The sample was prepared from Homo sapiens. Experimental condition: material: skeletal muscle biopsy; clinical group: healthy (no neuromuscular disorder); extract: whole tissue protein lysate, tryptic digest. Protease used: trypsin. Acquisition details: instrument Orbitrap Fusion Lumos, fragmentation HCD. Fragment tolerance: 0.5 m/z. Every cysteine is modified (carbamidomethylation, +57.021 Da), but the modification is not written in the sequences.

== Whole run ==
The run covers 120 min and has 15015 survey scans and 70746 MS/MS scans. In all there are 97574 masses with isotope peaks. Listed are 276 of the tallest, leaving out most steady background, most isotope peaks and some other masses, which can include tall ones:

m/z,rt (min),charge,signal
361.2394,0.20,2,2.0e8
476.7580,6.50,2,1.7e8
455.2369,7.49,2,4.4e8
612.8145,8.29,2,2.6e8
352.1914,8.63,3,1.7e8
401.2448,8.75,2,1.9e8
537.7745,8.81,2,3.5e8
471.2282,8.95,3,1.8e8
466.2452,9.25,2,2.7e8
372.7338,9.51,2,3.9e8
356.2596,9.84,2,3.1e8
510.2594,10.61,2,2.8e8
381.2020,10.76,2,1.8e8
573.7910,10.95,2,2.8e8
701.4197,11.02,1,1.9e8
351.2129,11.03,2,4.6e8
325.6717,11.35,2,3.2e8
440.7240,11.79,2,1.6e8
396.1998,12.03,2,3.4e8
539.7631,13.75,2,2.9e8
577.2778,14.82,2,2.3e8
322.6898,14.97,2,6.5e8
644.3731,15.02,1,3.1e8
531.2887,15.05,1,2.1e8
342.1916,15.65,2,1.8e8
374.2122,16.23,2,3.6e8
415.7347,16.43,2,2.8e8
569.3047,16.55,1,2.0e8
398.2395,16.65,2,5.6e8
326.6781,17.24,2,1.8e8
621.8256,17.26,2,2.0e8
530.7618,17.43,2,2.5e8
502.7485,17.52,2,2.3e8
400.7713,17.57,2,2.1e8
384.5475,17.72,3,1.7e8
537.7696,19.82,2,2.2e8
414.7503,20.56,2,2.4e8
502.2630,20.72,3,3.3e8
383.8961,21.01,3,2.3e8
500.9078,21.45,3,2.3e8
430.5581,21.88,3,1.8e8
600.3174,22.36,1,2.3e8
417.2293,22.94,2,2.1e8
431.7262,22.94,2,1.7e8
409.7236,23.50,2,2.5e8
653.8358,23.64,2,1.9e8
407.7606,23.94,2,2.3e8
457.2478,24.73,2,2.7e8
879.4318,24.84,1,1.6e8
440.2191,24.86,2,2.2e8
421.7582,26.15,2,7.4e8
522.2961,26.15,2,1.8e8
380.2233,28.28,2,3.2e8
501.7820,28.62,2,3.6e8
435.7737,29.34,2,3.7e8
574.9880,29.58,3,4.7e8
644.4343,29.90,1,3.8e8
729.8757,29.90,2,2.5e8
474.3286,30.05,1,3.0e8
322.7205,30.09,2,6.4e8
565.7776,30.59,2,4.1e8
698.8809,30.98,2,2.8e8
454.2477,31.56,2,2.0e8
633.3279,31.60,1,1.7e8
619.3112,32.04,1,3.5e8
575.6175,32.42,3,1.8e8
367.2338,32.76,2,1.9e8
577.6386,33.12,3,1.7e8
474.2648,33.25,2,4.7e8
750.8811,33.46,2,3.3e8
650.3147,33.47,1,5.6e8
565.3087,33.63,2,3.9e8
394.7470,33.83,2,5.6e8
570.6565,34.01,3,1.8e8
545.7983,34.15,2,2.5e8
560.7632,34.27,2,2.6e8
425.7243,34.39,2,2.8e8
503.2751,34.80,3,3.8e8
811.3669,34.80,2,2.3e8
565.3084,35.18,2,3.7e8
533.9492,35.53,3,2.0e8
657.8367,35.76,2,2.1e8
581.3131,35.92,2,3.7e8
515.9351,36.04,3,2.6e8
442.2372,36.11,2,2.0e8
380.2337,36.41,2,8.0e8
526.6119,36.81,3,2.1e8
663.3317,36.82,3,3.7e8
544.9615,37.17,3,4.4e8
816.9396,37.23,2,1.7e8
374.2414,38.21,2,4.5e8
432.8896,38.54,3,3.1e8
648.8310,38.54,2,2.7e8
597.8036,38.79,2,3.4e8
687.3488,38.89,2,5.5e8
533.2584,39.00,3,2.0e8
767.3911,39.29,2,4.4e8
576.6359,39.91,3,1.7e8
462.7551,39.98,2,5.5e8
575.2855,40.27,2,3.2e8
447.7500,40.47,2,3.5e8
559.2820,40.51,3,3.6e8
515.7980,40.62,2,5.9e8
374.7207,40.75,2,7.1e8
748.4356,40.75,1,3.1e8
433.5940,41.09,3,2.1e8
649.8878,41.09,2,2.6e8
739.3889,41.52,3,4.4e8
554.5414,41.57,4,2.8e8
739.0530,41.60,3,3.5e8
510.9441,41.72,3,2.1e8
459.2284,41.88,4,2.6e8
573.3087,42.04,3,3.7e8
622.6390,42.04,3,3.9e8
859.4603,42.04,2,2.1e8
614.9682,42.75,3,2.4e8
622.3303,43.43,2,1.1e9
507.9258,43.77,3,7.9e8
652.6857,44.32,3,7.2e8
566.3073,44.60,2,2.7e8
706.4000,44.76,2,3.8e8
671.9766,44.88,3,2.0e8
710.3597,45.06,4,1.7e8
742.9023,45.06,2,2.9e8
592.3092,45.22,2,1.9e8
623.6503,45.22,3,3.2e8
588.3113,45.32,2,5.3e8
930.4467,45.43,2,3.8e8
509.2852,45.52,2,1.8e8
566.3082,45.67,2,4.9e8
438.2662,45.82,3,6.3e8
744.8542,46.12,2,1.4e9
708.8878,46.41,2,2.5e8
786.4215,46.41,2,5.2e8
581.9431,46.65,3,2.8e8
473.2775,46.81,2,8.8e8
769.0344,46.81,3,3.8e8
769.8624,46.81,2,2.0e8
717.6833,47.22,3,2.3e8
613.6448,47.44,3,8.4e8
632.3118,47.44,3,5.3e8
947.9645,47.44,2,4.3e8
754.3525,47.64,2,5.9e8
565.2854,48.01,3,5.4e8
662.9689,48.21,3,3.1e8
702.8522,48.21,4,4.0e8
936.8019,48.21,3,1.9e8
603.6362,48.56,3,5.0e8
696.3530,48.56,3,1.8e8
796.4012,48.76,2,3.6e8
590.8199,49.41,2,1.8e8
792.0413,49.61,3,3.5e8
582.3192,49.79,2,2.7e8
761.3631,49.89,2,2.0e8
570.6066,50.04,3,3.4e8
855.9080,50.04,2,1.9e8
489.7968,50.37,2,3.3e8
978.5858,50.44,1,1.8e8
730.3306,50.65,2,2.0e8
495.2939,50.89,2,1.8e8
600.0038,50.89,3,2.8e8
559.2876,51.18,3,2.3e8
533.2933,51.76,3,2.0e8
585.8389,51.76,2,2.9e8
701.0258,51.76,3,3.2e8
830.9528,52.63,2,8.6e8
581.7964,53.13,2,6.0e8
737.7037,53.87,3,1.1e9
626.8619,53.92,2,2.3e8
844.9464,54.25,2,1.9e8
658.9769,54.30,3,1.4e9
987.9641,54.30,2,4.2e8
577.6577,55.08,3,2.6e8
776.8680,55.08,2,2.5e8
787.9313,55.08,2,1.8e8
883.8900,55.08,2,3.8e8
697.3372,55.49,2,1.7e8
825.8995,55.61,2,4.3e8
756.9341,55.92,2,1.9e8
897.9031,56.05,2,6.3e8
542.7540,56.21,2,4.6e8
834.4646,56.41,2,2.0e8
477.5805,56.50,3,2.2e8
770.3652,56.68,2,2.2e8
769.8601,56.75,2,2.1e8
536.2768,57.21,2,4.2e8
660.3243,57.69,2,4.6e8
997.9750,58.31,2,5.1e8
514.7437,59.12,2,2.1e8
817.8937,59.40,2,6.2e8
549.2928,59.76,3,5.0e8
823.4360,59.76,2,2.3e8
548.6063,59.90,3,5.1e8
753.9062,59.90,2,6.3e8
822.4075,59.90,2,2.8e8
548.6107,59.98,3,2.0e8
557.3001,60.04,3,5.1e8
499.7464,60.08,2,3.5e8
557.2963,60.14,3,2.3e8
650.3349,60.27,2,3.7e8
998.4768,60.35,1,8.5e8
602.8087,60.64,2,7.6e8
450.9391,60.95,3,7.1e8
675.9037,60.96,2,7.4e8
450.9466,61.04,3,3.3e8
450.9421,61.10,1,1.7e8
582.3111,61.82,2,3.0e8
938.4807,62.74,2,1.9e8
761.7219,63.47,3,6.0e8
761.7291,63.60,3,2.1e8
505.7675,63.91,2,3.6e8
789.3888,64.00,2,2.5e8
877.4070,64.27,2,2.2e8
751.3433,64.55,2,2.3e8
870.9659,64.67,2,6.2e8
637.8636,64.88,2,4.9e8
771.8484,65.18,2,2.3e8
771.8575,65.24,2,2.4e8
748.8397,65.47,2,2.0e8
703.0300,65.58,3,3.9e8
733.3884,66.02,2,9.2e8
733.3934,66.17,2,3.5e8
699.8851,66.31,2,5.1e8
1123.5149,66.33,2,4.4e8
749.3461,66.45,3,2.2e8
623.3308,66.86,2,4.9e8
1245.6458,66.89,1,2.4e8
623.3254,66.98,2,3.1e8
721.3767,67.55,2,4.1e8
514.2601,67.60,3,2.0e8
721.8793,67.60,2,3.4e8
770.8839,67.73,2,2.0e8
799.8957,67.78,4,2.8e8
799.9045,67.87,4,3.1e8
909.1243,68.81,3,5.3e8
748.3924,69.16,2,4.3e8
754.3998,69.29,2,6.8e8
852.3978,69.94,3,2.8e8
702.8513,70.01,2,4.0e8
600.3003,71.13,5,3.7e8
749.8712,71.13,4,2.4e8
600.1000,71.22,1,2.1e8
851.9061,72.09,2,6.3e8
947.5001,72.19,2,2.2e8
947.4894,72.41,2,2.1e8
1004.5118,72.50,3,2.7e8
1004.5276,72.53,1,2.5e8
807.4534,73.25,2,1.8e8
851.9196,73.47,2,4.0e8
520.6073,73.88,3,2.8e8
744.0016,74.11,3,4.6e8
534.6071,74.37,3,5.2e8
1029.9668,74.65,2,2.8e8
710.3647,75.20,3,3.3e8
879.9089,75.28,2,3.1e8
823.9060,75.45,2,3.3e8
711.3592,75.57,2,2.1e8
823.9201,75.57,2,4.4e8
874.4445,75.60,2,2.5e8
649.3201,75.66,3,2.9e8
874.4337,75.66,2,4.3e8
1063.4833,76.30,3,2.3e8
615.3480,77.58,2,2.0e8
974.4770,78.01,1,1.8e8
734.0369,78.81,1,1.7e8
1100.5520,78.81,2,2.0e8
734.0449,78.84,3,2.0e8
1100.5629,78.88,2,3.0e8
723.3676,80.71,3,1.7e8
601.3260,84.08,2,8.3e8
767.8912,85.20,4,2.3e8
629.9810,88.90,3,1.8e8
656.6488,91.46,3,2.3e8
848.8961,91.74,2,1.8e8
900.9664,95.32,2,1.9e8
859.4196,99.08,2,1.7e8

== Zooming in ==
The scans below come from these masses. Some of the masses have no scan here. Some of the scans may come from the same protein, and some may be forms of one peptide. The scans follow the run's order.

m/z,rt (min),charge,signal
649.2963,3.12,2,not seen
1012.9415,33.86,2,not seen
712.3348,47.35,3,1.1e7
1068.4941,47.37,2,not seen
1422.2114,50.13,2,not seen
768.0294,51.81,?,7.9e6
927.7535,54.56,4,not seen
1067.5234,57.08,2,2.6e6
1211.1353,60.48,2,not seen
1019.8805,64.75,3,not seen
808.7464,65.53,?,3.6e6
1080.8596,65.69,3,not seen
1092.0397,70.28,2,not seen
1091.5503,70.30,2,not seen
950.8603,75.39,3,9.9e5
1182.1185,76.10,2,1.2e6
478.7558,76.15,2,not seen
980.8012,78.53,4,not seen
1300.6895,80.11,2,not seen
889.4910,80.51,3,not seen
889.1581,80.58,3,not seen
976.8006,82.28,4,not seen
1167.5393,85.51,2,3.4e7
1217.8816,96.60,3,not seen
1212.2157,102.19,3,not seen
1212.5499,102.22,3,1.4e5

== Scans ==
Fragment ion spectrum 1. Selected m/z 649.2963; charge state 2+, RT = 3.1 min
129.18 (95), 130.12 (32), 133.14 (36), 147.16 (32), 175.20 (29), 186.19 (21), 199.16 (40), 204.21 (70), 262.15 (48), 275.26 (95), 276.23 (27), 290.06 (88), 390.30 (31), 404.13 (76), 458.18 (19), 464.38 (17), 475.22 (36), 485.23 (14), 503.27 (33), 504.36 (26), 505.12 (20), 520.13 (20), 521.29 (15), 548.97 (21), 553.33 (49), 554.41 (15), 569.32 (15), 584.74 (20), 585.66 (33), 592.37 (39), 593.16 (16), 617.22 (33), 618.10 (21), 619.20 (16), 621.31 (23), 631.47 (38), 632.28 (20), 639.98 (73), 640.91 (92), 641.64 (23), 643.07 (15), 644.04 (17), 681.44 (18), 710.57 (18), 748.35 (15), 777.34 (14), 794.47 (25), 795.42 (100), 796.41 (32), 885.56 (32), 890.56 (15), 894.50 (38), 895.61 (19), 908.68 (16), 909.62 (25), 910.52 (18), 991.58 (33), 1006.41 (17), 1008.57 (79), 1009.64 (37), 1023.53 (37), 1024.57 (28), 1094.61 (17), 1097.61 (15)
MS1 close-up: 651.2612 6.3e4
Top candidate: CENVNKYDAGK - 99%
Fragment matches: y1-H2O at 129.18 | a1 at 133.14 | y1 at 147.16 | y2-H2O at 186.19 | y2 at 204.21 | a2 at 262.15 | y3 at 275.26 | b2 at 290.06 | y4 at 390.30 | b3 at 404.13 | a4 at 475.22 | b4-H2O at 485.23 | b4 at 503.27 | y5 at 553.33 | y5 isotope at 554.41 | y10^2+ at 569.32 | b5 at 617.22 | y6 at 681.44 | y7 at 795.42 | y7 isotope at 796.41 | y8 at 894.50 | y8 isotope at 895.61 | b8-NH3 at 1006.41 | y9 at 1008.57 | y9 isotope at 1009.64 | b8 at 1023.53 | b8 isotope at 1024.57 | b9 at 1094.61

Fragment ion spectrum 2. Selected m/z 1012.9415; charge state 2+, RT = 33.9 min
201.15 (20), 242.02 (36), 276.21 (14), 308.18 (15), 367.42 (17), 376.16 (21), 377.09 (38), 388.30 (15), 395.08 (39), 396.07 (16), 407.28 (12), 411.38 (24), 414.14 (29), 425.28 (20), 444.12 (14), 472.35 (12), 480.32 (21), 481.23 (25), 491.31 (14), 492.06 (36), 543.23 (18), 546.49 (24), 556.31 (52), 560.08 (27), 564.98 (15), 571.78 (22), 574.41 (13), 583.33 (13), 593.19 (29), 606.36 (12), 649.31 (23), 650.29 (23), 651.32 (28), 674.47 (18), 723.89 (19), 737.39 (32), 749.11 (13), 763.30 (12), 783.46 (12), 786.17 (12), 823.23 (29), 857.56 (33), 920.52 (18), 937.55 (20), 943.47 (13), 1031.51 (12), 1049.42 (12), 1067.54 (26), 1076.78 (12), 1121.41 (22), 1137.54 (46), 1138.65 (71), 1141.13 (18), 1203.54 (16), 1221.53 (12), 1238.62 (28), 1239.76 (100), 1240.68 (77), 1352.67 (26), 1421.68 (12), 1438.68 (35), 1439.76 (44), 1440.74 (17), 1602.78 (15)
Top candidate: DSGYYSLTAENSSGTDTQ[Deamidated]K - 65%; alternatively DSGYYSLTAENSSGTDTQK via the M+1 peak - 15%; alternatively DSGYYSLTAEN[Deamidated]SSGTDTQK - 5%
Fragment matches under the best match: b3-H2O at 242.02 | y2 at 276.21 | y3 at 377.09 | y4 at 492.06 | y5 at 593.19 | y6 at 650.29 | y7 at 737.39 | b7 at 786.17 | y9-H2O at 920.52 | y10-H2O at 1049.42 | y10 at 1067.54 | y11-NH3 at 1121.41 | y11 at 1138.65 | y12-H2O at 1221.53 | y12 at 1239.76 | y12 isotope at 1240.68 | y13 at 1352.67 | y14-H2O at 1421.68 | y14 at 1439.76 | y14 isotope at 1440.74 | y15 at 1602.78

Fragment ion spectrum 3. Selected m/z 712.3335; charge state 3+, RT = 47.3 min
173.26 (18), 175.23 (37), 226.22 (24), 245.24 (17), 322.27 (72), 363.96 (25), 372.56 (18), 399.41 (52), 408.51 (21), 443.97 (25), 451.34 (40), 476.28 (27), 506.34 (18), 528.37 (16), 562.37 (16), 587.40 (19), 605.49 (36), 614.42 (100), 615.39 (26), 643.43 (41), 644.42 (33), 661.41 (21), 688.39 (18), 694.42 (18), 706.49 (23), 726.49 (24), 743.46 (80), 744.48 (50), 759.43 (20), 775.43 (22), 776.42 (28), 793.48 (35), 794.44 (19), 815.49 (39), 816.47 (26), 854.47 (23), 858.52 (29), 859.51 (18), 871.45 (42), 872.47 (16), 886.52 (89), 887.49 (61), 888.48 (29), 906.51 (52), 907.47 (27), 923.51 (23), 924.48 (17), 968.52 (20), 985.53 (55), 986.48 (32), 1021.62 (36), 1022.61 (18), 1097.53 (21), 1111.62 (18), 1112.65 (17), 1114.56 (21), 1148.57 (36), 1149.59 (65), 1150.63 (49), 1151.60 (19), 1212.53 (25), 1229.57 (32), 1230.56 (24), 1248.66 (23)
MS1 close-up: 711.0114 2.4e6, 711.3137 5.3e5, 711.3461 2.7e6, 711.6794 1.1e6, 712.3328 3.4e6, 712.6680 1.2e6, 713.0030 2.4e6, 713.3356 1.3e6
Top candidate: KEFTVTSLDENQEYEFR - 99%
Fragment matches: y1 at 175.23 | y3^2+ at 226.22 | y2 at 322.27 | y3 at 451.34 | b4 at 506.34 | b5-H2O at 587.40 | b5 at 605.49 | y4 at 614.42 | b6 at 706.49 | y5-NH3 at 726.49 | y5 at 743.46 | y5 isotope at 744.48 | b7-H2O at 775.43 | b7-NH3 at 776.42 | b7 at 793.48 | b7 isotope at 794.44 | y13^2+ at 815.49 | y6-NH3 at 854.47 | y6 at 871.45 | y6 isotope at 872.47 | b8 at 906.51 | y7-NH3 at 968.52 | y7 at 985.53 | y7 isotope at 986.48 | b9 at 1021.62 | b9 isotope at 1022.61 | y8-NH3 at 1097.53 | y8 at 1114.56 | y9-NH3 at 1212.53 | y9 at 1229.57 | y9 isotope at 1230.56

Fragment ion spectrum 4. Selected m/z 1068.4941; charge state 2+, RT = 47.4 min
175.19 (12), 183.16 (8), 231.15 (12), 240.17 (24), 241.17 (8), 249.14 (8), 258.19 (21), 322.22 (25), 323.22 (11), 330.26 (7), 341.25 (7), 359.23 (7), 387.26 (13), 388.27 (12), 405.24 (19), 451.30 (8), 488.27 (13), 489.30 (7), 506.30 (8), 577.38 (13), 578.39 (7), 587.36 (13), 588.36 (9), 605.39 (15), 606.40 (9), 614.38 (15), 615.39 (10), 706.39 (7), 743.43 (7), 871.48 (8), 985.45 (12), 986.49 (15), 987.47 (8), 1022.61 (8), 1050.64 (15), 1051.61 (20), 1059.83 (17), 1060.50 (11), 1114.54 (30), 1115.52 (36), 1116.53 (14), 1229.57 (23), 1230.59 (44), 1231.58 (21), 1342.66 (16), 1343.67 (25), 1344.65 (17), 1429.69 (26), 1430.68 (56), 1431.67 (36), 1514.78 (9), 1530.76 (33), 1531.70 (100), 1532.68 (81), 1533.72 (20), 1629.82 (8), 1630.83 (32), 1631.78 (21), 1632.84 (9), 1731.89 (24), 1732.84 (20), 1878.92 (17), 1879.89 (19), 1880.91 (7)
Compared with scan 3, this peptide measures about 0.99 Da heavier. The peaks in common include scan 3's b5, b6, y1, y2, y3, y4, y5 and y6.
Top candidate: KEFTVTSLDEN[Deamidated]QEYEFR - 55%; alternatively KEFTVTSLDENQ[Deamidated]EYEFR - 10%
Fragment matches under the best match: y1 at 175.19 | b2-H2O at 240.17 | b2 at 258.19 | y2 at 322.22 | b3-H2O at 387.26 | b3 at 405.24 | y3 at 451.30 | b4-H2O at 488.27 | b4 at 506.30 | a5 at 577.38 | b5-H2O at 587.36 | b5 at 605.39 | y4 at 614.38 | b6 at 706.39 | y5 at 743.43 | y6 at 871.48 | y7 at 986.49 | y7 isotope at 987.47 | p-H2O^2+ at 1059.83 | y8 at 1115.52 | y8 isotope at 1116.53 | y9 at 1230.59 | y9 isotope at 1231.58 | y10 at 1343.67 | y10 isotope at 1344.65 | y11 at 1430.68 | y11 isotope at 1431.67 | y12-NH3 at 1514.78 | y12 at 1531.70 | y12 isotope at 1532.68 | y13 at 1630.83 | y13 isotope at 1631.78 | y14 at 1731.89 | y14 isotope at 1732.84 | y15 at 1878.92 | y15 isotope at 1879.89

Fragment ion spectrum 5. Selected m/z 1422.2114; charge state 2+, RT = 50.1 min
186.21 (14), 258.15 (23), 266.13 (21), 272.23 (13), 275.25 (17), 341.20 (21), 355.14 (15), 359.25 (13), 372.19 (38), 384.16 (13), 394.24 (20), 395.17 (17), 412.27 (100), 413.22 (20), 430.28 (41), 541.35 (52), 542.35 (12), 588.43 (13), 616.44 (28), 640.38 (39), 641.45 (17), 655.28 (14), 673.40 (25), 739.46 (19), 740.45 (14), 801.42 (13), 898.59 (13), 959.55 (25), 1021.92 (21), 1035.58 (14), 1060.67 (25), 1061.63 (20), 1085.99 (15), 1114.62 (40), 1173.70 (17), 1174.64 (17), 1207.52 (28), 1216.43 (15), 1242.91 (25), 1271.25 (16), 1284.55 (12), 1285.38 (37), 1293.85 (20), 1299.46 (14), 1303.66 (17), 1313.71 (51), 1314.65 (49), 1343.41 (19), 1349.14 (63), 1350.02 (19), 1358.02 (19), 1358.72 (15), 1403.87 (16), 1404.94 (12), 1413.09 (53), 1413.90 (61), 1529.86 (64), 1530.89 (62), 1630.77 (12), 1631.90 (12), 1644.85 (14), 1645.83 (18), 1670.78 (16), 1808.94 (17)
Top candidate: SASLAWGKPHYDGGLEITGYVVEHQ[Deamidated]K - 55%; alternatively SASLAWGKPHYDGGLEITGYVVEHQK via the M+1 peak - 35%
Fragment matches under the best match: y2-H2O at 258.15 | b4-H2O at 341.20 | b4 at 359.25 | b5-H2O at 412.27 | b5 at 430.28 | y4 at 542.35 | a6 at 588.43 | b6 at 616.44 | b7-H2O at 655.28 | b7 at 673.40 | y6 at 740.45 | b8 at 801.42 | b9 at 898.59 | b10 at 1035.58 | y9 at 1061.63 | y20^2+ at 1114.62 | y10 at 1174.64 | y11 at 1303.66 | b12 at 1313.71 | b12 isotope at 1314.65 | y24^2+ at 1343.41 | b25^2+ at 1349.14 | p-H2O^2+ at 1413.09 | y14 at 1530.89 | y15 at 1645.83 | y16 at 1808.94

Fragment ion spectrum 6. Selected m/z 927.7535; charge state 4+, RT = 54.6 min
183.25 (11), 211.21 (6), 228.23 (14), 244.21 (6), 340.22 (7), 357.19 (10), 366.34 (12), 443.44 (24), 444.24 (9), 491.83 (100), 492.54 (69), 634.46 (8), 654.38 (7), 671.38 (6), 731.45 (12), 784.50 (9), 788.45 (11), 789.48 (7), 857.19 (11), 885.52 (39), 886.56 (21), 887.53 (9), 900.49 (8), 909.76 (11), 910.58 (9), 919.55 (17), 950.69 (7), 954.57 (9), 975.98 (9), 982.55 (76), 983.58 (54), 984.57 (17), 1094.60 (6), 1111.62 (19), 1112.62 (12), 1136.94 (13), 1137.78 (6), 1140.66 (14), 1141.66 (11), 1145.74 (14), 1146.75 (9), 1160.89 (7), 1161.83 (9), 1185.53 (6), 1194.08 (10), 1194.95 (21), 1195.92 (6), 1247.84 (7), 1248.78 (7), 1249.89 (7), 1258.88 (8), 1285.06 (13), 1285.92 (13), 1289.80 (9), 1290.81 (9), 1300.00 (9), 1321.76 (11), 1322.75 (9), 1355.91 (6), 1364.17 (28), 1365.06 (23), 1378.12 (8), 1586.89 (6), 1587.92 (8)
Top candidate: VKAENEIGIGEPSLPSRPVVAKDPIEPPGPPTNFR - 90%
Fragment matches: b2-NH3 at 211.21 | b2 at 228.23 | y6^2+ at 366.34 | y8^2+ at 443.44 | y9^2+ at 491.83 | y5 at 634.46 | b6-NH3 at 654.38 | b6 at 671.38 | y6 at 731.45 | b7 at 784.50 | y7 at 788.45 | y7 isotope at 789.48 | y24^3+ at 857.19 | y8 at 885.52 | y8 isotope at 886.56 | b26^3+ at 909.76 | b9 at 954.57 | y28^3+ at 975.98 | y9 at 982.55 | y9 isotope at 983.58 | y10 at 1111.62 | y10 isotope at 1112.62 | b22^2+ at 1136.94 | b11 at 1140.66 | b11 isotope at 1141.66 | b23^2+ at 1194.08 | y24^2+ at 1285.06 | y12 at 1321.76 | y12 isotope at 1322.75 | b26^2+ at 1364.17 | y26^2+ at 1378.12

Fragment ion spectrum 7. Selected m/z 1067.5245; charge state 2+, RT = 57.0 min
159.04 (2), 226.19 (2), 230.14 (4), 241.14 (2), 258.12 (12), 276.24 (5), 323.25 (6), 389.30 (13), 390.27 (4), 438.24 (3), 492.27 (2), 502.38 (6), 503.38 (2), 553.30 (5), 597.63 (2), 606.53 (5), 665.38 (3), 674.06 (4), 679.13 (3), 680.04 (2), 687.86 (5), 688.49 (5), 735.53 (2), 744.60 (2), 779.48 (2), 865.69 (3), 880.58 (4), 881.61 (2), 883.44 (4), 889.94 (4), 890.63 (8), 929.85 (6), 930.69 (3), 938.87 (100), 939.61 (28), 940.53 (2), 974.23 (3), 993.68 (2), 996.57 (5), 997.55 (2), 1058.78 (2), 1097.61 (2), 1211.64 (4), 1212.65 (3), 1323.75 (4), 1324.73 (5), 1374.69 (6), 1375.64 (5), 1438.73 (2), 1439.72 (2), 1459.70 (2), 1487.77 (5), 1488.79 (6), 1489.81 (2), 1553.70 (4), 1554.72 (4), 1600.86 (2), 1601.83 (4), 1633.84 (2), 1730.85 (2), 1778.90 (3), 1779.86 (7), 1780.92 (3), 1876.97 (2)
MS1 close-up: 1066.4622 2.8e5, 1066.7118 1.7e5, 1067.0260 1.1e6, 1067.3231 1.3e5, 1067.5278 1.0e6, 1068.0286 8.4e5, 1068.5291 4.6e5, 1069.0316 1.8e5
Top candidate: none found

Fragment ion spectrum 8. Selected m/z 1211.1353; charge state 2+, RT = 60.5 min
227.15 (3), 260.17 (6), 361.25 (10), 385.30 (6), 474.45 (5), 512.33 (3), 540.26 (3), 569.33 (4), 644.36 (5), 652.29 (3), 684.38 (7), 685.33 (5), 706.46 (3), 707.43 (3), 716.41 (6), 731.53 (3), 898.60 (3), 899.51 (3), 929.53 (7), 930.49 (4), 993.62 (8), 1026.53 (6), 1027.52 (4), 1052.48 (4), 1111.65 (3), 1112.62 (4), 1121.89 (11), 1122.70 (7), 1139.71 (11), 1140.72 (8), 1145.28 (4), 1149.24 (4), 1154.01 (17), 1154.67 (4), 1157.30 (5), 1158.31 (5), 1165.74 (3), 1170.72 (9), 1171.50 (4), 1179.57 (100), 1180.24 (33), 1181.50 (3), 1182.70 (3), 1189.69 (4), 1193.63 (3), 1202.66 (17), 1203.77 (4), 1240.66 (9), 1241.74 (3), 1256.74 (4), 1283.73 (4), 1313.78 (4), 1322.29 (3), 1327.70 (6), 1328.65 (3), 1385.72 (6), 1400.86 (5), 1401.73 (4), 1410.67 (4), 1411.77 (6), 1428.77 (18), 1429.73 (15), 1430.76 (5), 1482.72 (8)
Top candidate: DIRPSDITQITSTPTSSM[Oxidation]LTIK - 99%
Fragment matches: y2 at 260.17 | y3 at 361.25 | b3 at 385.30 | y4 at 474.45 | b5 at 569.33 | b6 at 684.38 | b8 at 898.60 | y9 at 993.62 | b9 at 1026.53 | b9 isotope at 1027.52 | a10 at 1111.65 | b10 at 1139.71 | b10 isotope at 1140.72 | y21^2+ at 1154.01 | b11 at 1240.66 | b11 isotope at 1241.74 | b12 at 1327.70 | b12 isotope at 1328.65 | a13 at 1400.86 | b13-H2O at 1410.67 | b13-NH3 at 1411.77 | b13 at 1428.77 | b13 isotope at 1429.73

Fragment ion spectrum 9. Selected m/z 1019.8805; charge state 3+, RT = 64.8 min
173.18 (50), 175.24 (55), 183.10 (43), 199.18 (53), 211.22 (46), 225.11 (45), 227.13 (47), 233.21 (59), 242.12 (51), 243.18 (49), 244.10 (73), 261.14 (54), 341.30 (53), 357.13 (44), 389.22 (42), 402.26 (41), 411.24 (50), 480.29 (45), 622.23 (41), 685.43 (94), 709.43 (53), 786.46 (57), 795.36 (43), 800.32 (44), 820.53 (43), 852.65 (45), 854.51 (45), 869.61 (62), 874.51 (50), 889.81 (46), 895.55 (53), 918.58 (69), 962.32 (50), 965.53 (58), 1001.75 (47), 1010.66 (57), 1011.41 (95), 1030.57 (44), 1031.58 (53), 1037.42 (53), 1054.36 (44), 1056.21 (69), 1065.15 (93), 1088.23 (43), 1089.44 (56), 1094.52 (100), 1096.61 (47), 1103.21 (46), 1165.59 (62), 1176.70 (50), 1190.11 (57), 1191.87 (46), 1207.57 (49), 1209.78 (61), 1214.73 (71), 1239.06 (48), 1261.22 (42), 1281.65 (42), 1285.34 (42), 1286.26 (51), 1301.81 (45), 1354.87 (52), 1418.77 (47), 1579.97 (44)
Top candidate: HSITLGWGKPVYDGGAPIIGYVVEM[Oxidation]RPK via the M+1 peak - 65%
Fragment matches: b2 at 225.11 | y2 at 244.10 | b7 at 795.36 | b16^2+ at 820.53 | y7 at 874.51 | b20^2+ at 1010.66 | y8 at 1037.42 | y9 at 1094.52 | y20^2+ at 1103.21 | b11 at 1176.70 | y10 at 1207.57

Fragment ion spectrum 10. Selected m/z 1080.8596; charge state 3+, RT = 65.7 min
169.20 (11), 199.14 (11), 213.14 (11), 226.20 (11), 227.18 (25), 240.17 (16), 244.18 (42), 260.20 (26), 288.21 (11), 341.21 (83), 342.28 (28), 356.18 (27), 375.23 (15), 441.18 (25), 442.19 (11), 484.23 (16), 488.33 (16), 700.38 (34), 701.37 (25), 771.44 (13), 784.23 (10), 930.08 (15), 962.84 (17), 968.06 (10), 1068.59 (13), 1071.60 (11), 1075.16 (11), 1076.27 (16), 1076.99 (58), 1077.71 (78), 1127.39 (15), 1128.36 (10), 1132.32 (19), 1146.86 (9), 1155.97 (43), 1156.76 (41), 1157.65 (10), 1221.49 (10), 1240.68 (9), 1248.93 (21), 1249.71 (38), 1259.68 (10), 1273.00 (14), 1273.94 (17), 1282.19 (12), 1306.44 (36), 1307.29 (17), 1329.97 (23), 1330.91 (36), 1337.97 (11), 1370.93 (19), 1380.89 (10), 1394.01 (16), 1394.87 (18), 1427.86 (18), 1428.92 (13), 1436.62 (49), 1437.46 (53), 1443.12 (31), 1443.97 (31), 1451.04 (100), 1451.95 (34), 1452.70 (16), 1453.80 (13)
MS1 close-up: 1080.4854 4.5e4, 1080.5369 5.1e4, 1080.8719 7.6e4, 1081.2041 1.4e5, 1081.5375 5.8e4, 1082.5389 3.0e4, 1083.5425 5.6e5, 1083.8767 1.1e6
Top candidate: no reliable match

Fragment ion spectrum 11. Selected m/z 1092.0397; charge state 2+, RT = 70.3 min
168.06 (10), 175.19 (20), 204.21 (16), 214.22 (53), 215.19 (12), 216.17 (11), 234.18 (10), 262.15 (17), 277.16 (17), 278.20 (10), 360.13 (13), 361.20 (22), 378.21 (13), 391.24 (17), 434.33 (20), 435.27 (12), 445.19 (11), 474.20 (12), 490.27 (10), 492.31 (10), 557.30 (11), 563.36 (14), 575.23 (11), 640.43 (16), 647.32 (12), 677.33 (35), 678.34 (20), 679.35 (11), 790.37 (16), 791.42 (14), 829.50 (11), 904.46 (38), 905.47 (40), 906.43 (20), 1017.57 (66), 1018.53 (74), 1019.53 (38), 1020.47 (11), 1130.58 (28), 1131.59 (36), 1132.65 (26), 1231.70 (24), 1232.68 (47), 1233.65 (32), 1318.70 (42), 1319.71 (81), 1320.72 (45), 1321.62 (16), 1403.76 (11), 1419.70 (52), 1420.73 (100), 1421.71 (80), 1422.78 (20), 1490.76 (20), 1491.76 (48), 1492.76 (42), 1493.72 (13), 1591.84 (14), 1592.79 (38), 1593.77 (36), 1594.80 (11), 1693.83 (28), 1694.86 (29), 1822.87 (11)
Top candidate: VNFETTATSTILN[Deamidated]INECVR - 50%; alternatively VNFETTATSTILNIN[Deamidated]ECVR - 40%
Fragment matches under the best match: y1 at 175.19 | b2 at 214.22 | b3 at 361.20 | y3 at 434.33 | b4 at 490.27 | y9-H2O^2+ at 557.30 | y4 or a5 at 563.36 | y5 at 677.33 | y5 isotope at 678.34 | y6 at 790.37 | y7 at 905.47 | y7 isotope at 906.43 | y8 at 1018.53 | y8 isotope at 1019.53 | y9 at 1131.59 | y9 isotope at 1132.65 | y10 at 1232.68 | y10 isotope at 1233.65 | y11 at 1319.71 | y11 isotope at 1320.72 | y12-NH3 at 1403.76 | y12 at 1420.73 | y12 isotope at 1421.71 | y13 at 1491.76 | y13 isotope at 1492.76 | y14 at 1592.79 | y14 isotope at 1593.77 | y15 at 1693.83 | y15 isotope at 1694.86 | y16 at 1822.87

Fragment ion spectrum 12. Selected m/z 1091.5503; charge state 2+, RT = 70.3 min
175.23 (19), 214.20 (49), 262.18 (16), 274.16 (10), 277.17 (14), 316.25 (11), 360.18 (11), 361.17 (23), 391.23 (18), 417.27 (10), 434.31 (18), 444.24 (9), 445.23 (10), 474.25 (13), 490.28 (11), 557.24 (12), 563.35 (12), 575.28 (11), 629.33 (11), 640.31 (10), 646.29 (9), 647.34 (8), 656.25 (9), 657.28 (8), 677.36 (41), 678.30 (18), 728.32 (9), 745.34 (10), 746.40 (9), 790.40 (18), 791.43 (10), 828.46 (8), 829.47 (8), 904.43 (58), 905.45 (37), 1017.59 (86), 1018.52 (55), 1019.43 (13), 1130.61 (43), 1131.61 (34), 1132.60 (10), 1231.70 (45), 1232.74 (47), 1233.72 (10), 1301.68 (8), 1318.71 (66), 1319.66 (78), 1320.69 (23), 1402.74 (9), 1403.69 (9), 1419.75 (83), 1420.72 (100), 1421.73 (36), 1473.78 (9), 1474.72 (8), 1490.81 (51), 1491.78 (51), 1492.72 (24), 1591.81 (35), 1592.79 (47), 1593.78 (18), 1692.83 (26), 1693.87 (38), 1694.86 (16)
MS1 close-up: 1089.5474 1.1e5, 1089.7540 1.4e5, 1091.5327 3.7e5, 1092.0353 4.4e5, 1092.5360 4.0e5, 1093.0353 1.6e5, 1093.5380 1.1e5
Top candidate: VNFETTATSTILNINECVR - 99%
Fragment matches: y1 at 175.23 | b2 at 214.20 | y2 at 274.16 | b3 at 361.17 | y3-NH3 at 417.27 | y3 at 434.31 | b4 at 490.28 | y4 or a5 at 563.35 | y5 at 677.36 | y5 isotope at 678.30 | b7-H2O at 745.34 | y6 at 790.40 | y6 isotope at 791.43 | y7 at 904.43 | y7 isotope at 905.45 | y8 at 1017.59 | y8 isotope at 1018.52 | y9 at 1130.61 | y9 isotope at 1131.61 | y10 at 1231.70 | y11-NH3 at 1301.68 | y11 at 1318.71 | y12-NH3 at 1402.74 | y12-NH3 isotope at 1403.69 | y12 at 1419.75 | y13-NH3 at 1473.78 | y13-NH3 isotope at 1474.72 | y13 at 1490.81 | y13 isotope at 1491.78 | y14 at 1591.81 | y15 at 1692.83

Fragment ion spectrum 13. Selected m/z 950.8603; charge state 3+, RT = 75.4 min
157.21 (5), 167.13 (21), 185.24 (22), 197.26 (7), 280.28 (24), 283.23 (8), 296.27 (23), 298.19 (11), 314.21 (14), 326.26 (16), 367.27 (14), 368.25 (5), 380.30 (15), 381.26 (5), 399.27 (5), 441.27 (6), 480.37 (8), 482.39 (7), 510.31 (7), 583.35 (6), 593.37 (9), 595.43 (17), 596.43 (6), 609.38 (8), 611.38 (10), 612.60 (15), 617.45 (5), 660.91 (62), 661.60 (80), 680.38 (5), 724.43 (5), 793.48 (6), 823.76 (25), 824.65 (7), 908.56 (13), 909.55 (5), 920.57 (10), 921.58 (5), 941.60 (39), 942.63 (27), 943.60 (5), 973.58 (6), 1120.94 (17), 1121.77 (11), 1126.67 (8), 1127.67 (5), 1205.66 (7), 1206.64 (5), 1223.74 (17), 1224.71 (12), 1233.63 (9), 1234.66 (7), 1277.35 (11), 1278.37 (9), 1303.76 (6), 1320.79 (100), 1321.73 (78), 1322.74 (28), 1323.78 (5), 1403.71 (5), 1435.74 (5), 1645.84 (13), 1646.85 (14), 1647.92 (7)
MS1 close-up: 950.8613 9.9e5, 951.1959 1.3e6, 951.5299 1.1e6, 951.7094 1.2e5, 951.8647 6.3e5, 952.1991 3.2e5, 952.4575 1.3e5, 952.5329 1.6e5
Top candidate: PSLPSEPVVALDPIDPPGKPEVINITR - 90%
Fragment matches: b2-H2O at 167.13 | b2 at 185.24 | b3-H2O at 280.28 | b3 at 298.19 | a4 at 367.27 | b5 at 482.39 | a6 at 583.35 | b6-H2O at 593.37 | b6 at 611.38 | y11^2+ at 612.60 | y12^2+ at 660.91 | a7 at 680.38 | y15^2+ at 823.76 | y8 at 941.60 | y8 isotope at 942.63 | y21^2+ at 1120.94 | y10 at 1126.67 | y10 isotope at 1127.67 | b12 at 1205.66 | b12 isotope at 1206.64 | y11 at 1223.74 | y11 isotope at 1224.71 | y24^2+ at 1277.35 | y12-NH3 at 1303.76 | y12 at 1320.79 | y12 isotope at 1321.73 | y13 at 1435.74 | y15 at 1645.84 | y15 isotope at 1646.85

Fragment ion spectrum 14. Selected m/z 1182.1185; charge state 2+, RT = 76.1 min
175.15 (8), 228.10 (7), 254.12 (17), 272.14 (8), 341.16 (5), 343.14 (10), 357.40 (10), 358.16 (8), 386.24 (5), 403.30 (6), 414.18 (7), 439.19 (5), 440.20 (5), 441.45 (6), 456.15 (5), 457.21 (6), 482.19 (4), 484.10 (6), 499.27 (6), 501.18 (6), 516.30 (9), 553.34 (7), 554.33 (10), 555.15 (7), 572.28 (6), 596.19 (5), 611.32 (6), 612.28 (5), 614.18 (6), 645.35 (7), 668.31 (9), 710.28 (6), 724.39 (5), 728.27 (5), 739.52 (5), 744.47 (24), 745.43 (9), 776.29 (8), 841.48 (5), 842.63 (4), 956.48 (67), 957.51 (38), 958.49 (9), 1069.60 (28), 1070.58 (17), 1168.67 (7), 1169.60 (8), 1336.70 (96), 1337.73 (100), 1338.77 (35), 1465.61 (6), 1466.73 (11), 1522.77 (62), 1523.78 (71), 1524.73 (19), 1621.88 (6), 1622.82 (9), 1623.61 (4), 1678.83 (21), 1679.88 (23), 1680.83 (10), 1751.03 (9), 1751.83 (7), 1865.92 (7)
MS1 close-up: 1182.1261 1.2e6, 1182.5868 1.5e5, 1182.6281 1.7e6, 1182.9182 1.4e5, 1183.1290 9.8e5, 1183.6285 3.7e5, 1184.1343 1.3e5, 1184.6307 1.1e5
Top candidate: ISAINDAGVGEPAVIPDVEIVER - 90%
Fragment matches: y1 at 175.15 | b3-H2O at 254.12 | b3 at 272.14 | y3-NH3 at 386.24 | y3 at 403.30 | b5-NH3 at 482.19 | y4 at 516.30 | b6-H2O at 596.19 | y11-H2O^2+ at 611.32 | b6 at 614.18 | y5 at 645.35 | b7-NH3 at 668.31 | y6 at 744.47 | y6 isotope at 745.43 | y8 at 956.48 | y8 isotope at 957.51 | y9 at 1069.60 | y9 isotope at 1070.58 | y10 at 1168.67 | y12 at 1336.70 | y12 isotope at 1337.73 | y14 at 1522.77 | y14 isotope at 1523.78 | y15 at 1621.88 | y16 at 1678.83 | y16 isotope at 1679.88

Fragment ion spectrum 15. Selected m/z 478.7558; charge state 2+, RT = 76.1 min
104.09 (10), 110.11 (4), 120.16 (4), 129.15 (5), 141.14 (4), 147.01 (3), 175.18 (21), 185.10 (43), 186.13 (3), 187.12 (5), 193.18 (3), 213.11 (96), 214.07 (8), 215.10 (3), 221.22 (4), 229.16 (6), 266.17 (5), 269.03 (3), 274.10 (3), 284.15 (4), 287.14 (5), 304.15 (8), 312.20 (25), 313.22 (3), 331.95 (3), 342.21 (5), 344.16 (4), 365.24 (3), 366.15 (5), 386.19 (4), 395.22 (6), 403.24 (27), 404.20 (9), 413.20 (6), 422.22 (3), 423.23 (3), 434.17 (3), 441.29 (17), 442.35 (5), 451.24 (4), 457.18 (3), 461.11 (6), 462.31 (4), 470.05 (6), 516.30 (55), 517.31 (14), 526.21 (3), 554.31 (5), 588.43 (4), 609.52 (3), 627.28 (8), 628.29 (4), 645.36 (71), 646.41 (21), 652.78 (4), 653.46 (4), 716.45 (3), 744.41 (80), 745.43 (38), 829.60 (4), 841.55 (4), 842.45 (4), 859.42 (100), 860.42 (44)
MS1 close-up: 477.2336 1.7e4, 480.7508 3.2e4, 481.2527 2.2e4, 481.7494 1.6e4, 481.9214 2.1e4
Against scan 14, the neutral mass is about 1406.73 Da lighter. Recurring here: scan 14's y1, y3, y4, y5 and y6.
Top candidate: PDVEIVER - 99%
Fragment matches: y1 at 175.18 | a2 at 185.10 | b2 at 213.11 | a3 at 284.15 | y2-NH3 at 287.14 | y2 at 304.15 | b3 at 312.20 | y3-NH3 at 386.19 | y3 at 403.24 | y3 isotope at 404.20 | a4 at 413.20 | b4 at 441.29 | b4 isotope at 442.35 | y4 at 516.30 | y4 isotope at 517.31 | b5 at 554.31 | y5-H2O at 627.28 | y5 at 645.36 | y5 isotope at 646.41 | b6 at 653.46 | y6 at 744.41 | y6 isotope at 745.43 | y7-NH3 at 842.45 | y7 at 859.42 | y7 isotope at 860.42

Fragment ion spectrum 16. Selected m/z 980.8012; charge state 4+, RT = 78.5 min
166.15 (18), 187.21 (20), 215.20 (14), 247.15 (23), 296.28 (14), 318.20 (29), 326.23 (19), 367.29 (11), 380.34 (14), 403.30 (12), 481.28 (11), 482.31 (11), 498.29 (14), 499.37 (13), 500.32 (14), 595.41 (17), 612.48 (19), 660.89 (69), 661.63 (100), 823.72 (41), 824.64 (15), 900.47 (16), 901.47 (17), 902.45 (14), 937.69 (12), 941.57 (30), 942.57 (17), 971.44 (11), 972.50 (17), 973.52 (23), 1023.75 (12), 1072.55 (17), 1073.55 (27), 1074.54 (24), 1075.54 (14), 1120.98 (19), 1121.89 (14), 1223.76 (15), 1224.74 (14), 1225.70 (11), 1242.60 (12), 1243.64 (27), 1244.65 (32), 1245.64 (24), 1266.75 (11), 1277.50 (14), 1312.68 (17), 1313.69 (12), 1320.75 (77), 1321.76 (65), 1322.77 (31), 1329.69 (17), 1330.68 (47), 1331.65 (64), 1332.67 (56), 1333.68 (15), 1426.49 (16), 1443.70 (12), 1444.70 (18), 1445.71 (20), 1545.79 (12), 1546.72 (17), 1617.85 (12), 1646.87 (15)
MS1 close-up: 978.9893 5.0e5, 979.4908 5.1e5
Against scan 13, the neutral mass is about 1069.62 Da heavier. The peaks in common include that scan's y8, y11, y11^2+, y12, y12^2+, y15^2+, y21^2+ and y24^2+.
Top candidate: VM[Oxidation]AINLAGVGKPSLPSEPVVALDPIDPPGKPEVINITR - 90%
Fragment matches: b2 at 247.15 | b3 at 318.20 | a4 at 403.30 | y11^2+ at 612.48 | y12^2+ at 660.89 | y15^2+ at 823.72 | y17^2+ at 937.69 | y8 at 941.57 | y21^2+ at 1120.98 | y11 at 1223.76 | y11 isotope at 1224.74 | b25^2+ or b37-H2O^3+ at 1243.64 | y24^2+ at 1277.50 | y12 at 1320.75 | y12 isotope at 1321.76 | b29^2+ at 1426.49

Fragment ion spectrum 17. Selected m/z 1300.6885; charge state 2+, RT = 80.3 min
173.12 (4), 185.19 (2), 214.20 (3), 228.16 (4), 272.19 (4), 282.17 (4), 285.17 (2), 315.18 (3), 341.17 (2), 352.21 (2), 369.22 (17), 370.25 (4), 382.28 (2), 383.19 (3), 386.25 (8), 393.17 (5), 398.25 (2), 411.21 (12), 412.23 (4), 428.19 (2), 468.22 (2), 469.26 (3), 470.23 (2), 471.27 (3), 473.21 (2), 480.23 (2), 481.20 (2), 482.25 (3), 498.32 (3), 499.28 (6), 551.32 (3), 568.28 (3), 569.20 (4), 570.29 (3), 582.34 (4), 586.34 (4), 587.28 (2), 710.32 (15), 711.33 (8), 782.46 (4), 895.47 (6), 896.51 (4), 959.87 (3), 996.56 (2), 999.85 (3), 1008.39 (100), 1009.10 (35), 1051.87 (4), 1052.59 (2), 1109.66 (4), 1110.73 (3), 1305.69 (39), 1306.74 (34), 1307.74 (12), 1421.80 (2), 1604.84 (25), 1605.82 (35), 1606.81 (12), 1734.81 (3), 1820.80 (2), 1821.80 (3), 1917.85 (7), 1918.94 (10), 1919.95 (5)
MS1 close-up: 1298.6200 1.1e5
Top candidate: TAVNISPPSEPSDPVTILAENVPPR - 99%
Fragment matches: b2 at 173.12 | y3-NH3 at 352.21 | y3 at 369.22 | y3 isotope at 370.25 | b4 at 386.25 | y4 at 468.22 | a5 at 471.27 | b5-NH3 at 482.25 | b5 at 499.28 | b6-H2O at 568.28 | b6-NH3 at 569.20 | y5 at 582.34 | b6 at 586.34 | y6 at 711.33 | y7 at 782.46 | y8 at 895.47 | y8 isotope at 896.51 | b10 at 996.56 | y9 or y19^2+ at 1008.39 | y10 at 1109.66 | y10 isotope at 1110.73 | y12 at 1305.69 | y12 isotope at 1306.74 | y15 at 1604.84 | y17 at 1820.80 | y17 isotope at 1821.80 | y18 at 1917.85 | y18 isotope at 1918.94

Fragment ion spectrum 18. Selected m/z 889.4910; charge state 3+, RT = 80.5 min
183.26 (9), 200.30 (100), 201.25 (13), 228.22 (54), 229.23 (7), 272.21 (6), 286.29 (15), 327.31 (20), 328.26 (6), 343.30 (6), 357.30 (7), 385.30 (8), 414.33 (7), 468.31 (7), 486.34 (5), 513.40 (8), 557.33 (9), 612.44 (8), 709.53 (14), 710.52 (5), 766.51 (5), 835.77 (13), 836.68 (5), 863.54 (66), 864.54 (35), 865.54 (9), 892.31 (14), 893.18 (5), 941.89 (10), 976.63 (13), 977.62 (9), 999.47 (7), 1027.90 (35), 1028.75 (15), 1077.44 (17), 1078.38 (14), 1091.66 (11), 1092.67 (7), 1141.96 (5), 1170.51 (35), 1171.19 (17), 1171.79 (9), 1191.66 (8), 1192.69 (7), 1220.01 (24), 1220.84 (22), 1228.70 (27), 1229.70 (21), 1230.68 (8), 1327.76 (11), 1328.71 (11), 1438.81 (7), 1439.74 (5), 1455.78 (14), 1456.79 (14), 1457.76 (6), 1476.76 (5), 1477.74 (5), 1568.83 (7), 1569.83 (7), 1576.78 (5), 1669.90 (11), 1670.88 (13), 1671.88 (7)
Top candidate: NIVGEVGDVITIQ[Deamidated]VHDIPGPPTGPIK - 60%; alternatively NIVGEVGDVITIQVHDIPGPPTGPIK via the M+1 peak - 20%
Fragment matches under the best match: a2 at 200.30 | b2 at 228.22 | b3 at 327.31 | y3 at 357.30 | y4 at 414.33 | y14^3+ at 486.34 | b5 at 513.40 | y7 at 709.53 | y7 isotope at 710.52 | y8 at 766.51 | y16^2+ at 835.77 | y9 at 863.54 | y9 isotope at 864.54 | y17^2+ at 892.31 | y18^2+ or b18-H2O^2+ at 941.89 | y10 at 976.63 | y10 isotope at 977.62 | y19^2+ at 999.47 | y20^2+ or b20^2+ at 1027.90 | y21^2+ at 1077.44 | y11 at 1091.66 | y11 isotope at 1092.67 | y23^2+ at 1170.51 | y24^2+ at 1220.01 | y12 at 1228.70 | y12 isotope at 1229.70 | y13 at 1327.76 | y13 isotope at 1328.71 | b14 at 1438.81 | b14 isotope at 1439.74 | y15 at 1569.83 | y16 at 1670.88 | y16 isotope at 1671.88

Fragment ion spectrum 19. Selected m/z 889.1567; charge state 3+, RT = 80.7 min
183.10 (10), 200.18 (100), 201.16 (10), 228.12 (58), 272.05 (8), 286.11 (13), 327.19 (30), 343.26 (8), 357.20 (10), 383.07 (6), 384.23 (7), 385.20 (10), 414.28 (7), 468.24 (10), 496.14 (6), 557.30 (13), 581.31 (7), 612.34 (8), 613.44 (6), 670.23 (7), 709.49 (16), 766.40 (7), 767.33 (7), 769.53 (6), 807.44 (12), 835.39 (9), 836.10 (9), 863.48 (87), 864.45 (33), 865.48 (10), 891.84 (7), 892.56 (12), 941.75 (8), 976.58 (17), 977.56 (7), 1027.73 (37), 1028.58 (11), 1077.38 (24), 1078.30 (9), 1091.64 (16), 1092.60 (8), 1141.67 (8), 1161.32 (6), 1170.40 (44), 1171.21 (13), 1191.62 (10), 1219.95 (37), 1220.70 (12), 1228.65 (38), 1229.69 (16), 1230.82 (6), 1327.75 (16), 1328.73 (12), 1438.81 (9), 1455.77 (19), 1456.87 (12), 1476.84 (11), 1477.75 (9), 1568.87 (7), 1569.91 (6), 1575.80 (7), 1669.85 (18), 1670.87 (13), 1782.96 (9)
Top candidate: NIVGEVGDVITIQVHDIPGPPTGPIK - 99%
Fragment matches: a2 at 200.18 | b2 at 228.12 | b3 at 327.19 | y3 at 357.20 | b4 at 384.23 | y4 at 414.28 | b5-NH3 at 496.14 | y16^3+ at 557.30 | y6 or b6 at 612.34 | y7 at 709.49 | b8-NH3 at 767.33 | y16^2+ at 835.39 | y9 at 863.48 | y9 isotope at 864.45 | y17^2+ at 891.84 | y10 at 976.58 | y10 isotope at 977.56 | y20^2+ or b20^2+ at 1027.73 | y21^2+ at 1077.38 | y11 at 1091.64 | y11 isotope at 1092.60 | y22^2+ at 1141.67 | y23-H2O^2+ at 1161.32 | y23^2+ at 1170.40 | y24^2+ at 1219.95 | y12 at 1228.65 | y12 isotope at 1229.69 | y13 at 1327.75 | y13 isotope at 1328.73 | y14 at 1455.77 | y14 isotope at 1456.87 | y15 at 1568.87 | y15 isotope at 1569.91 | y16 at 1669.85 | y16 isotope at 1670.87 | y17 at 1782.96

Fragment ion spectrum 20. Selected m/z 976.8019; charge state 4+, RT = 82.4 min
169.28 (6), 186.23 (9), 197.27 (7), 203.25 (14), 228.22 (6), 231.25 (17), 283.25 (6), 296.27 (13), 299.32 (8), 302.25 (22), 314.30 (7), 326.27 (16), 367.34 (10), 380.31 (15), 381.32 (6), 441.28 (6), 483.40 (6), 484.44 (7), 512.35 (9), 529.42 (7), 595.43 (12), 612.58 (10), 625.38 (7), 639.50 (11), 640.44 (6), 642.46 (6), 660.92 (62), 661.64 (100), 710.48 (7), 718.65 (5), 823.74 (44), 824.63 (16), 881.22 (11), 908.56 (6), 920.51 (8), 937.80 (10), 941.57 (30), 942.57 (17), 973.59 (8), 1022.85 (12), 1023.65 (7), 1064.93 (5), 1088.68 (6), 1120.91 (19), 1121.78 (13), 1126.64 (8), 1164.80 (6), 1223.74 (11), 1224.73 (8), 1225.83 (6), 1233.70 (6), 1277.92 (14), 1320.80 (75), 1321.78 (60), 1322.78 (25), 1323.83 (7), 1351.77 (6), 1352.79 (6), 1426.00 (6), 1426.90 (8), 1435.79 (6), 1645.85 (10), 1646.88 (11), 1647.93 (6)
Relative to scan 16, the neutral mass is about 16.00 Da lighter. Shared peaks include scan 16's y8, y11, y11^2+, y12, y12^2+, y15^2+, y17^2+ and y21^2+. Shifted by that mass: that scan's b2 to 231.25, b3 to 302.25.
Top candidate: VMAINLAGVGKPSLPSEPVVALDPIDPPGKPEVINITR - 90%
Fragment matches: a2 at 203.25 | b2 at 231.25 | b3 at 302.25 | b5-NH3 at 512.35 | b5 at 529.42 | y11^2+ at 612.58 | b6-NH3 at 625.38 | b6 at 642.46 | y12^2+ at 660.92 | y13^2+ at 718.65 | y15^2+ at 823.74 | y16^2+ at 881.22 | b10-H2O at 908.56 | y17^2+ at 937.80 | y8 at 941.57 | y8 isotope at 942.57 | y19^2+ at 1022.85 | y31^3+ at 1064.93 | y21^2+ at 1120.91 | y10 at 1126.64 | y11 at 1223.74 | y11 isotope at 1224.73 | y12 at 1320.80 | y12 isotope at 1321.78 | b14 at 1351.77 | b14 isotope at 1352.79 | y27^2+ at 1426.00 | y13 at 1435.79 | y15 at 1645.85

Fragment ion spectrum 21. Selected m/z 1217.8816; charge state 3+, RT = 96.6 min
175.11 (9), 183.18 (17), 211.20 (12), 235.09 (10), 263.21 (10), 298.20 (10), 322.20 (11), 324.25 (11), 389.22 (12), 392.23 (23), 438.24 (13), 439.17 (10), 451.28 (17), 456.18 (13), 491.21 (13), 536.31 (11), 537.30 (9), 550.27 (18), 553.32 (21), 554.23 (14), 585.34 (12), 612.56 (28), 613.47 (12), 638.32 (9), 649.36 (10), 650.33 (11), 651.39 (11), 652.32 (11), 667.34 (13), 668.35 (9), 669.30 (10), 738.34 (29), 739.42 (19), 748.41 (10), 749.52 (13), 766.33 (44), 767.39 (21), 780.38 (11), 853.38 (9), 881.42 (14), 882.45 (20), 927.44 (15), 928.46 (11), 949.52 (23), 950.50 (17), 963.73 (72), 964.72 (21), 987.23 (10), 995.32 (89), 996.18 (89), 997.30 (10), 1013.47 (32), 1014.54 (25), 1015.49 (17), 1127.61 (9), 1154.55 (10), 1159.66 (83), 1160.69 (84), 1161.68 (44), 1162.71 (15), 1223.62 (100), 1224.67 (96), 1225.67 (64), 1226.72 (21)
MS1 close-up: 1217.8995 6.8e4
Top candidate: FDEVSSDFVTFSWDPPENDGGVPISNYVVEM[Oxidation]R via the M+1 peak - 45%; alternatively FDEVSSDFVTFSWDPPENDGGVPISN[Deamidated]YVVEM[Oxidation]R - 30%; alternatively FDEVSSDFVTFSWDPPEN[Deamidated]DGGVPISNYVVEM[Oxidation]R - 10%
Fragment matches under the best match: y1 at 175.11 | a2 at 235.09 | b2 at 263.21 | y2 at 322.20 | b3 at 392.23 | y3 at 451.28 | b4 at 491.21 | y4 at 550.27 | y10^2+ at 612.56 | y5 at 649.36 | b7 at 780.38 | b8 at 927.44 | b8 isotope at 928.46 | y18^2+ at 995.32 | y8 at 1013.47 | y8 isotope at 1014.54 | b10 or b20-H2O^2+ at 1127.61 | y10 at 1223.62 | y10 isotope at 1224.67

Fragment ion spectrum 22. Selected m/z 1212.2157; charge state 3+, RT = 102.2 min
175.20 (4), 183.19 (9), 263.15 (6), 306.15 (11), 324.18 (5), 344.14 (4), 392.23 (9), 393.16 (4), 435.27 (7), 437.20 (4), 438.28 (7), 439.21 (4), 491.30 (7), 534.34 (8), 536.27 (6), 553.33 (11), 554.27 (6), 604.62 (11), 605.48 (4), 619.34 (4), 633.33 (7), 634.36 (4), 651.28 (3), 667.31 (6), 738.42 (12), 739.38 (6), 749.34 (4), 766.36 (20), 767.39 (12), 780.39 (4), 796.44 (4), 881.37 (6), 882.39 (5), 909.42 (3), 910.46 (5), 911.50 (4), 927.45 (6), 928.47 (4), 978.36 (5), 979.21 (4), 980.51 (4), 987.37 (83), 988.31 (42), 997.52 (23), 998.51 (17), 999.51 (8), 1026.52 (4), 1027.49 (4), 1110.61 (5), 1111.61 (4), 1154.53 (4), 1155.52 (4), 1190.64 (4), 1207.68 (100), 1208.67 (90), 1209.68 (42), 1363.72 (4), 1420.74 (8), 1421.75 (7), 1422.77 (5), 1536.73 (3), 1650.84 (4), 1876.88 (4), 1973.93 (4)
Top candidate: FDEVSSDFVTFSWDPPENDGGVPISNYVVEMR - 99%
Fragment matches: y1 at 175.20 | b2 at 263.15 | y2 at 306.15 | b3 at 392.23 | y3 at 435.27 | b4 at 491.30 | y4 at 534.34 | y10^2+ at 604.62 | y5 at 633.33 | b7 at 780.39 | y6 at 796.44 | b8-H2O at 909.42 | y7 at 910.46 | b8 at 927.45 | b8 isotope at 928.47 | y8-NH3 at 980.51 | y18^2+ at 987.37 | y8 at 997.52 | b9 at 1026.52 | y9 at 1110.61 | y9 isotope at 1111.61 | y10-NH3 at 1190.64 | y10 at 1207.68 | y10 isotope at 1208.67 | y12 at 1363.72 | y13 at 1420.74 | y13 isotope at 1421.75

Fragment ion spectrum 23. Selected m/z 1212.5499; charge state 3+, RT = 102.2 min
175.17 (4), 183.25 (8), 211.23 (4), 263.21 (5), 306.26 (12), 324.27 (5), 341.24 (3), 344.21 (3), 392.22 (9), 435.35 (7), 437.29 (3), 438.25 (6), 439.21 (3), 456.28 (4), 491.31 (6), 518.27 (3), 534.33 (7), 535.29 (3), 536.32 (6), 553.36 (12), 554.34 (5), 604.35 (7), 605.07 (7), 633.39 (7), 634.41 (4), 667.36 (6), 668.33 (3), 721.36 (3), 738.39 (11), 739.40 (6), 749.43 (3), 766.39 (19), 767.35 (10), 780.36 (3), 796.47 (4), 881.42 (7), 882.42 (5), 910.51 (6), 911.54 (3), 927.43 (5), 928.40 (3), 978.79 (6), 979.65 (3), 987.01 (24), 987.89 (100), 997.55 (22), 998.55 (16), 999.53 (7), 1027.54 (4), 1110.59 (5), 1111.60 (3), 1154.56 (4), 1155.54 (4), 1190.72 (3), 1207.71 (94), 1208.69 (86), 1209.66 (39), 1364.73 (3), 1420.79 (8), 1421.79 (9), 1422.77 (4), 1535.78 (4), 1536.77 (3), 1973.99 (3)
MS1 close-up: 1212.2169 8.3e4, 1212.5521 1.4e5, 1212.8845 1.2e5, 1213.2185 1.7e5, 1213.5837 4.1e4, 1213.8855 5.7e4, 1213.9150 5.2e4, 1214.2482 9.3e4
Top candidate: FDEVSSDFVTFSWDPPENDGGVPISNYVVEMR via the M+1 peak - 55%; alternatively FDEVSSDFVTFSWDPPENDGGVPISN[Deamidated]YVVEMR - 20%; alternatively FDEVSSDFVTFSWDPPEN[Deamidated]DGGVPISNYVVEMR - 5%
Fragment matches under the best match: y1 at 175.17 | b2 at 263.21 | y2 at 306.26 | b3 at 392.22 | y3 at 435.35 | b4 at 491.31 | y4 at 534.33 | y4 isotope at 535.29 | y10^2+ at 604.35 | y5 at 633.39 | b7 at 780.36 | y6 at 796.47 | y7 at 910.51 | y7 isotope at 911.54 | b8 at 927.43 | b8 isotope at 928.40 | y18^2+ at 987.01 | y8 at 997.55 | y9 at 1110.59 | y9 isotope at 1111.60 | y10-NH3 at 1190.72 | y10 at 1207.71 | y10 isotope at 1208.69 | y13 at 1420.79 | y14 at 1535.78 | y14 isotope at 1536.77

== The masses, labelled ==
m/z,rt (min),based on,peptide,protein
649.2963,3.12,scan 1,CENVNKYDAGK,TTN
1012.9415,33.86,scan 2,DSGYYSLTAENSSGTDTQ[Deamidated]K (modification uncertain),TTN
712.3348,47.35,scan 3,KEFTVTSLDENQEYEFR,TTN
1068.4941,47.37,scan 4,KEFTVTSLDEN[Deamidated]QEYEFR (uncertain),"TTN, if the peptide is right"
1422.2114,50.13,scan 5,SASLAWGKPHYDGGLEITGYVVEHQ[Deamidated]K (uncertain),TTN
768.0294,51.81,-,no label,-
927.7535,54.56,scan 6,VKAENEIGIGEPSLPSRPVVAKDPIEPPGPPTNFR,TTN
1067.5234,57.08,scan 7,no label,-
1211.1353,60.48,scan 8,DIRPSDITQITSTPTSSM[Oxidation]LTIK,TTN
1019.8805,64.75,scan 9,HSITLGWGKPVYDGGAPIIGYVVEM[Oxidation]RPK via the M+1 peak (uncertain),"TTN, if the peptide is right"
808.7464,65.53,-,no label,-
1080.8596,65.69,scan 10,no label,-
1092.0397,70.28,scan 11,VNFETTATSTILN[Deamidated]INECVR (site uncertain),TTN
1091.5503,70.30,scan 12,VNFETTATSTILNINECVR,TTN
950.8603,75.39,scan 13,PSLPSEPVVALDPIDPPGKPEVINITR,TTN
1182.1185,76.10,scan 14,ISAINDAGVGEPAVIPDVEIVER,TTN
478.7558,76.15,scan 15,PDVEIVER,TTN
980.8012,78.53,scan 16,VM[Oxidation]AINLAGVGKPSLPSEPVVALDPIDPPGKPEVINITR,TTN
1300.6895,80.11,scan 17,TAVNISPPSEPSDPVTILAENVPPR,TTN
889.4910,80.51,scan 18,NIVGEVGDVITIQ[Deamidated]VHDIPGPPTGPIK (uncertain),"TTN, if the peptide is right"
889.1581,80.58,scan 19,NIVGEVGDVITIQVHDIPGPPTGPIK,TTN
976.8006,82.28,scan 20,VMAINLAGVGKPSLPSEPVVALDPIDPPGKPEVINITR,TTN
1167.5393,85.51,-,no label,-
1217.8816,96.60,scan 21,FDEVSSDFVTFSWDPPENDGGVPISNYVVEM[Oxidation]R via the M+1 peak (modification uncertain),TTN
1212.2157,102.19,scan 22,FDEVSSDFVTFSWDPPENDGGVPISNYVVEMR,TTN
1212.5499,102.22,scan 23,FDEVSSDFVTFSWDPPENDGGVPISNYVVEMR via the M+1 peak (uncertain),"TTN, if the peptide is right"

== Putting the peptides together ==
- Scans 1, 2, 3, 5, 6, 8, 11, 12, 13, 14, 15, 16, 17, 19, 20, 21 and 22: 14 peptides of Titin (TTN, Q8WZ42). These scans cover residues 19397-19431, 19487-19503, 19892-19910, 20197-20221, 20680-20690, 21177-21214, 21346-21367, 21615-21640, 21675-21697, 22039-22057 and 22069-22126 of its 34350 residues. Scans 4, 9, 18 and 23 may belong here too.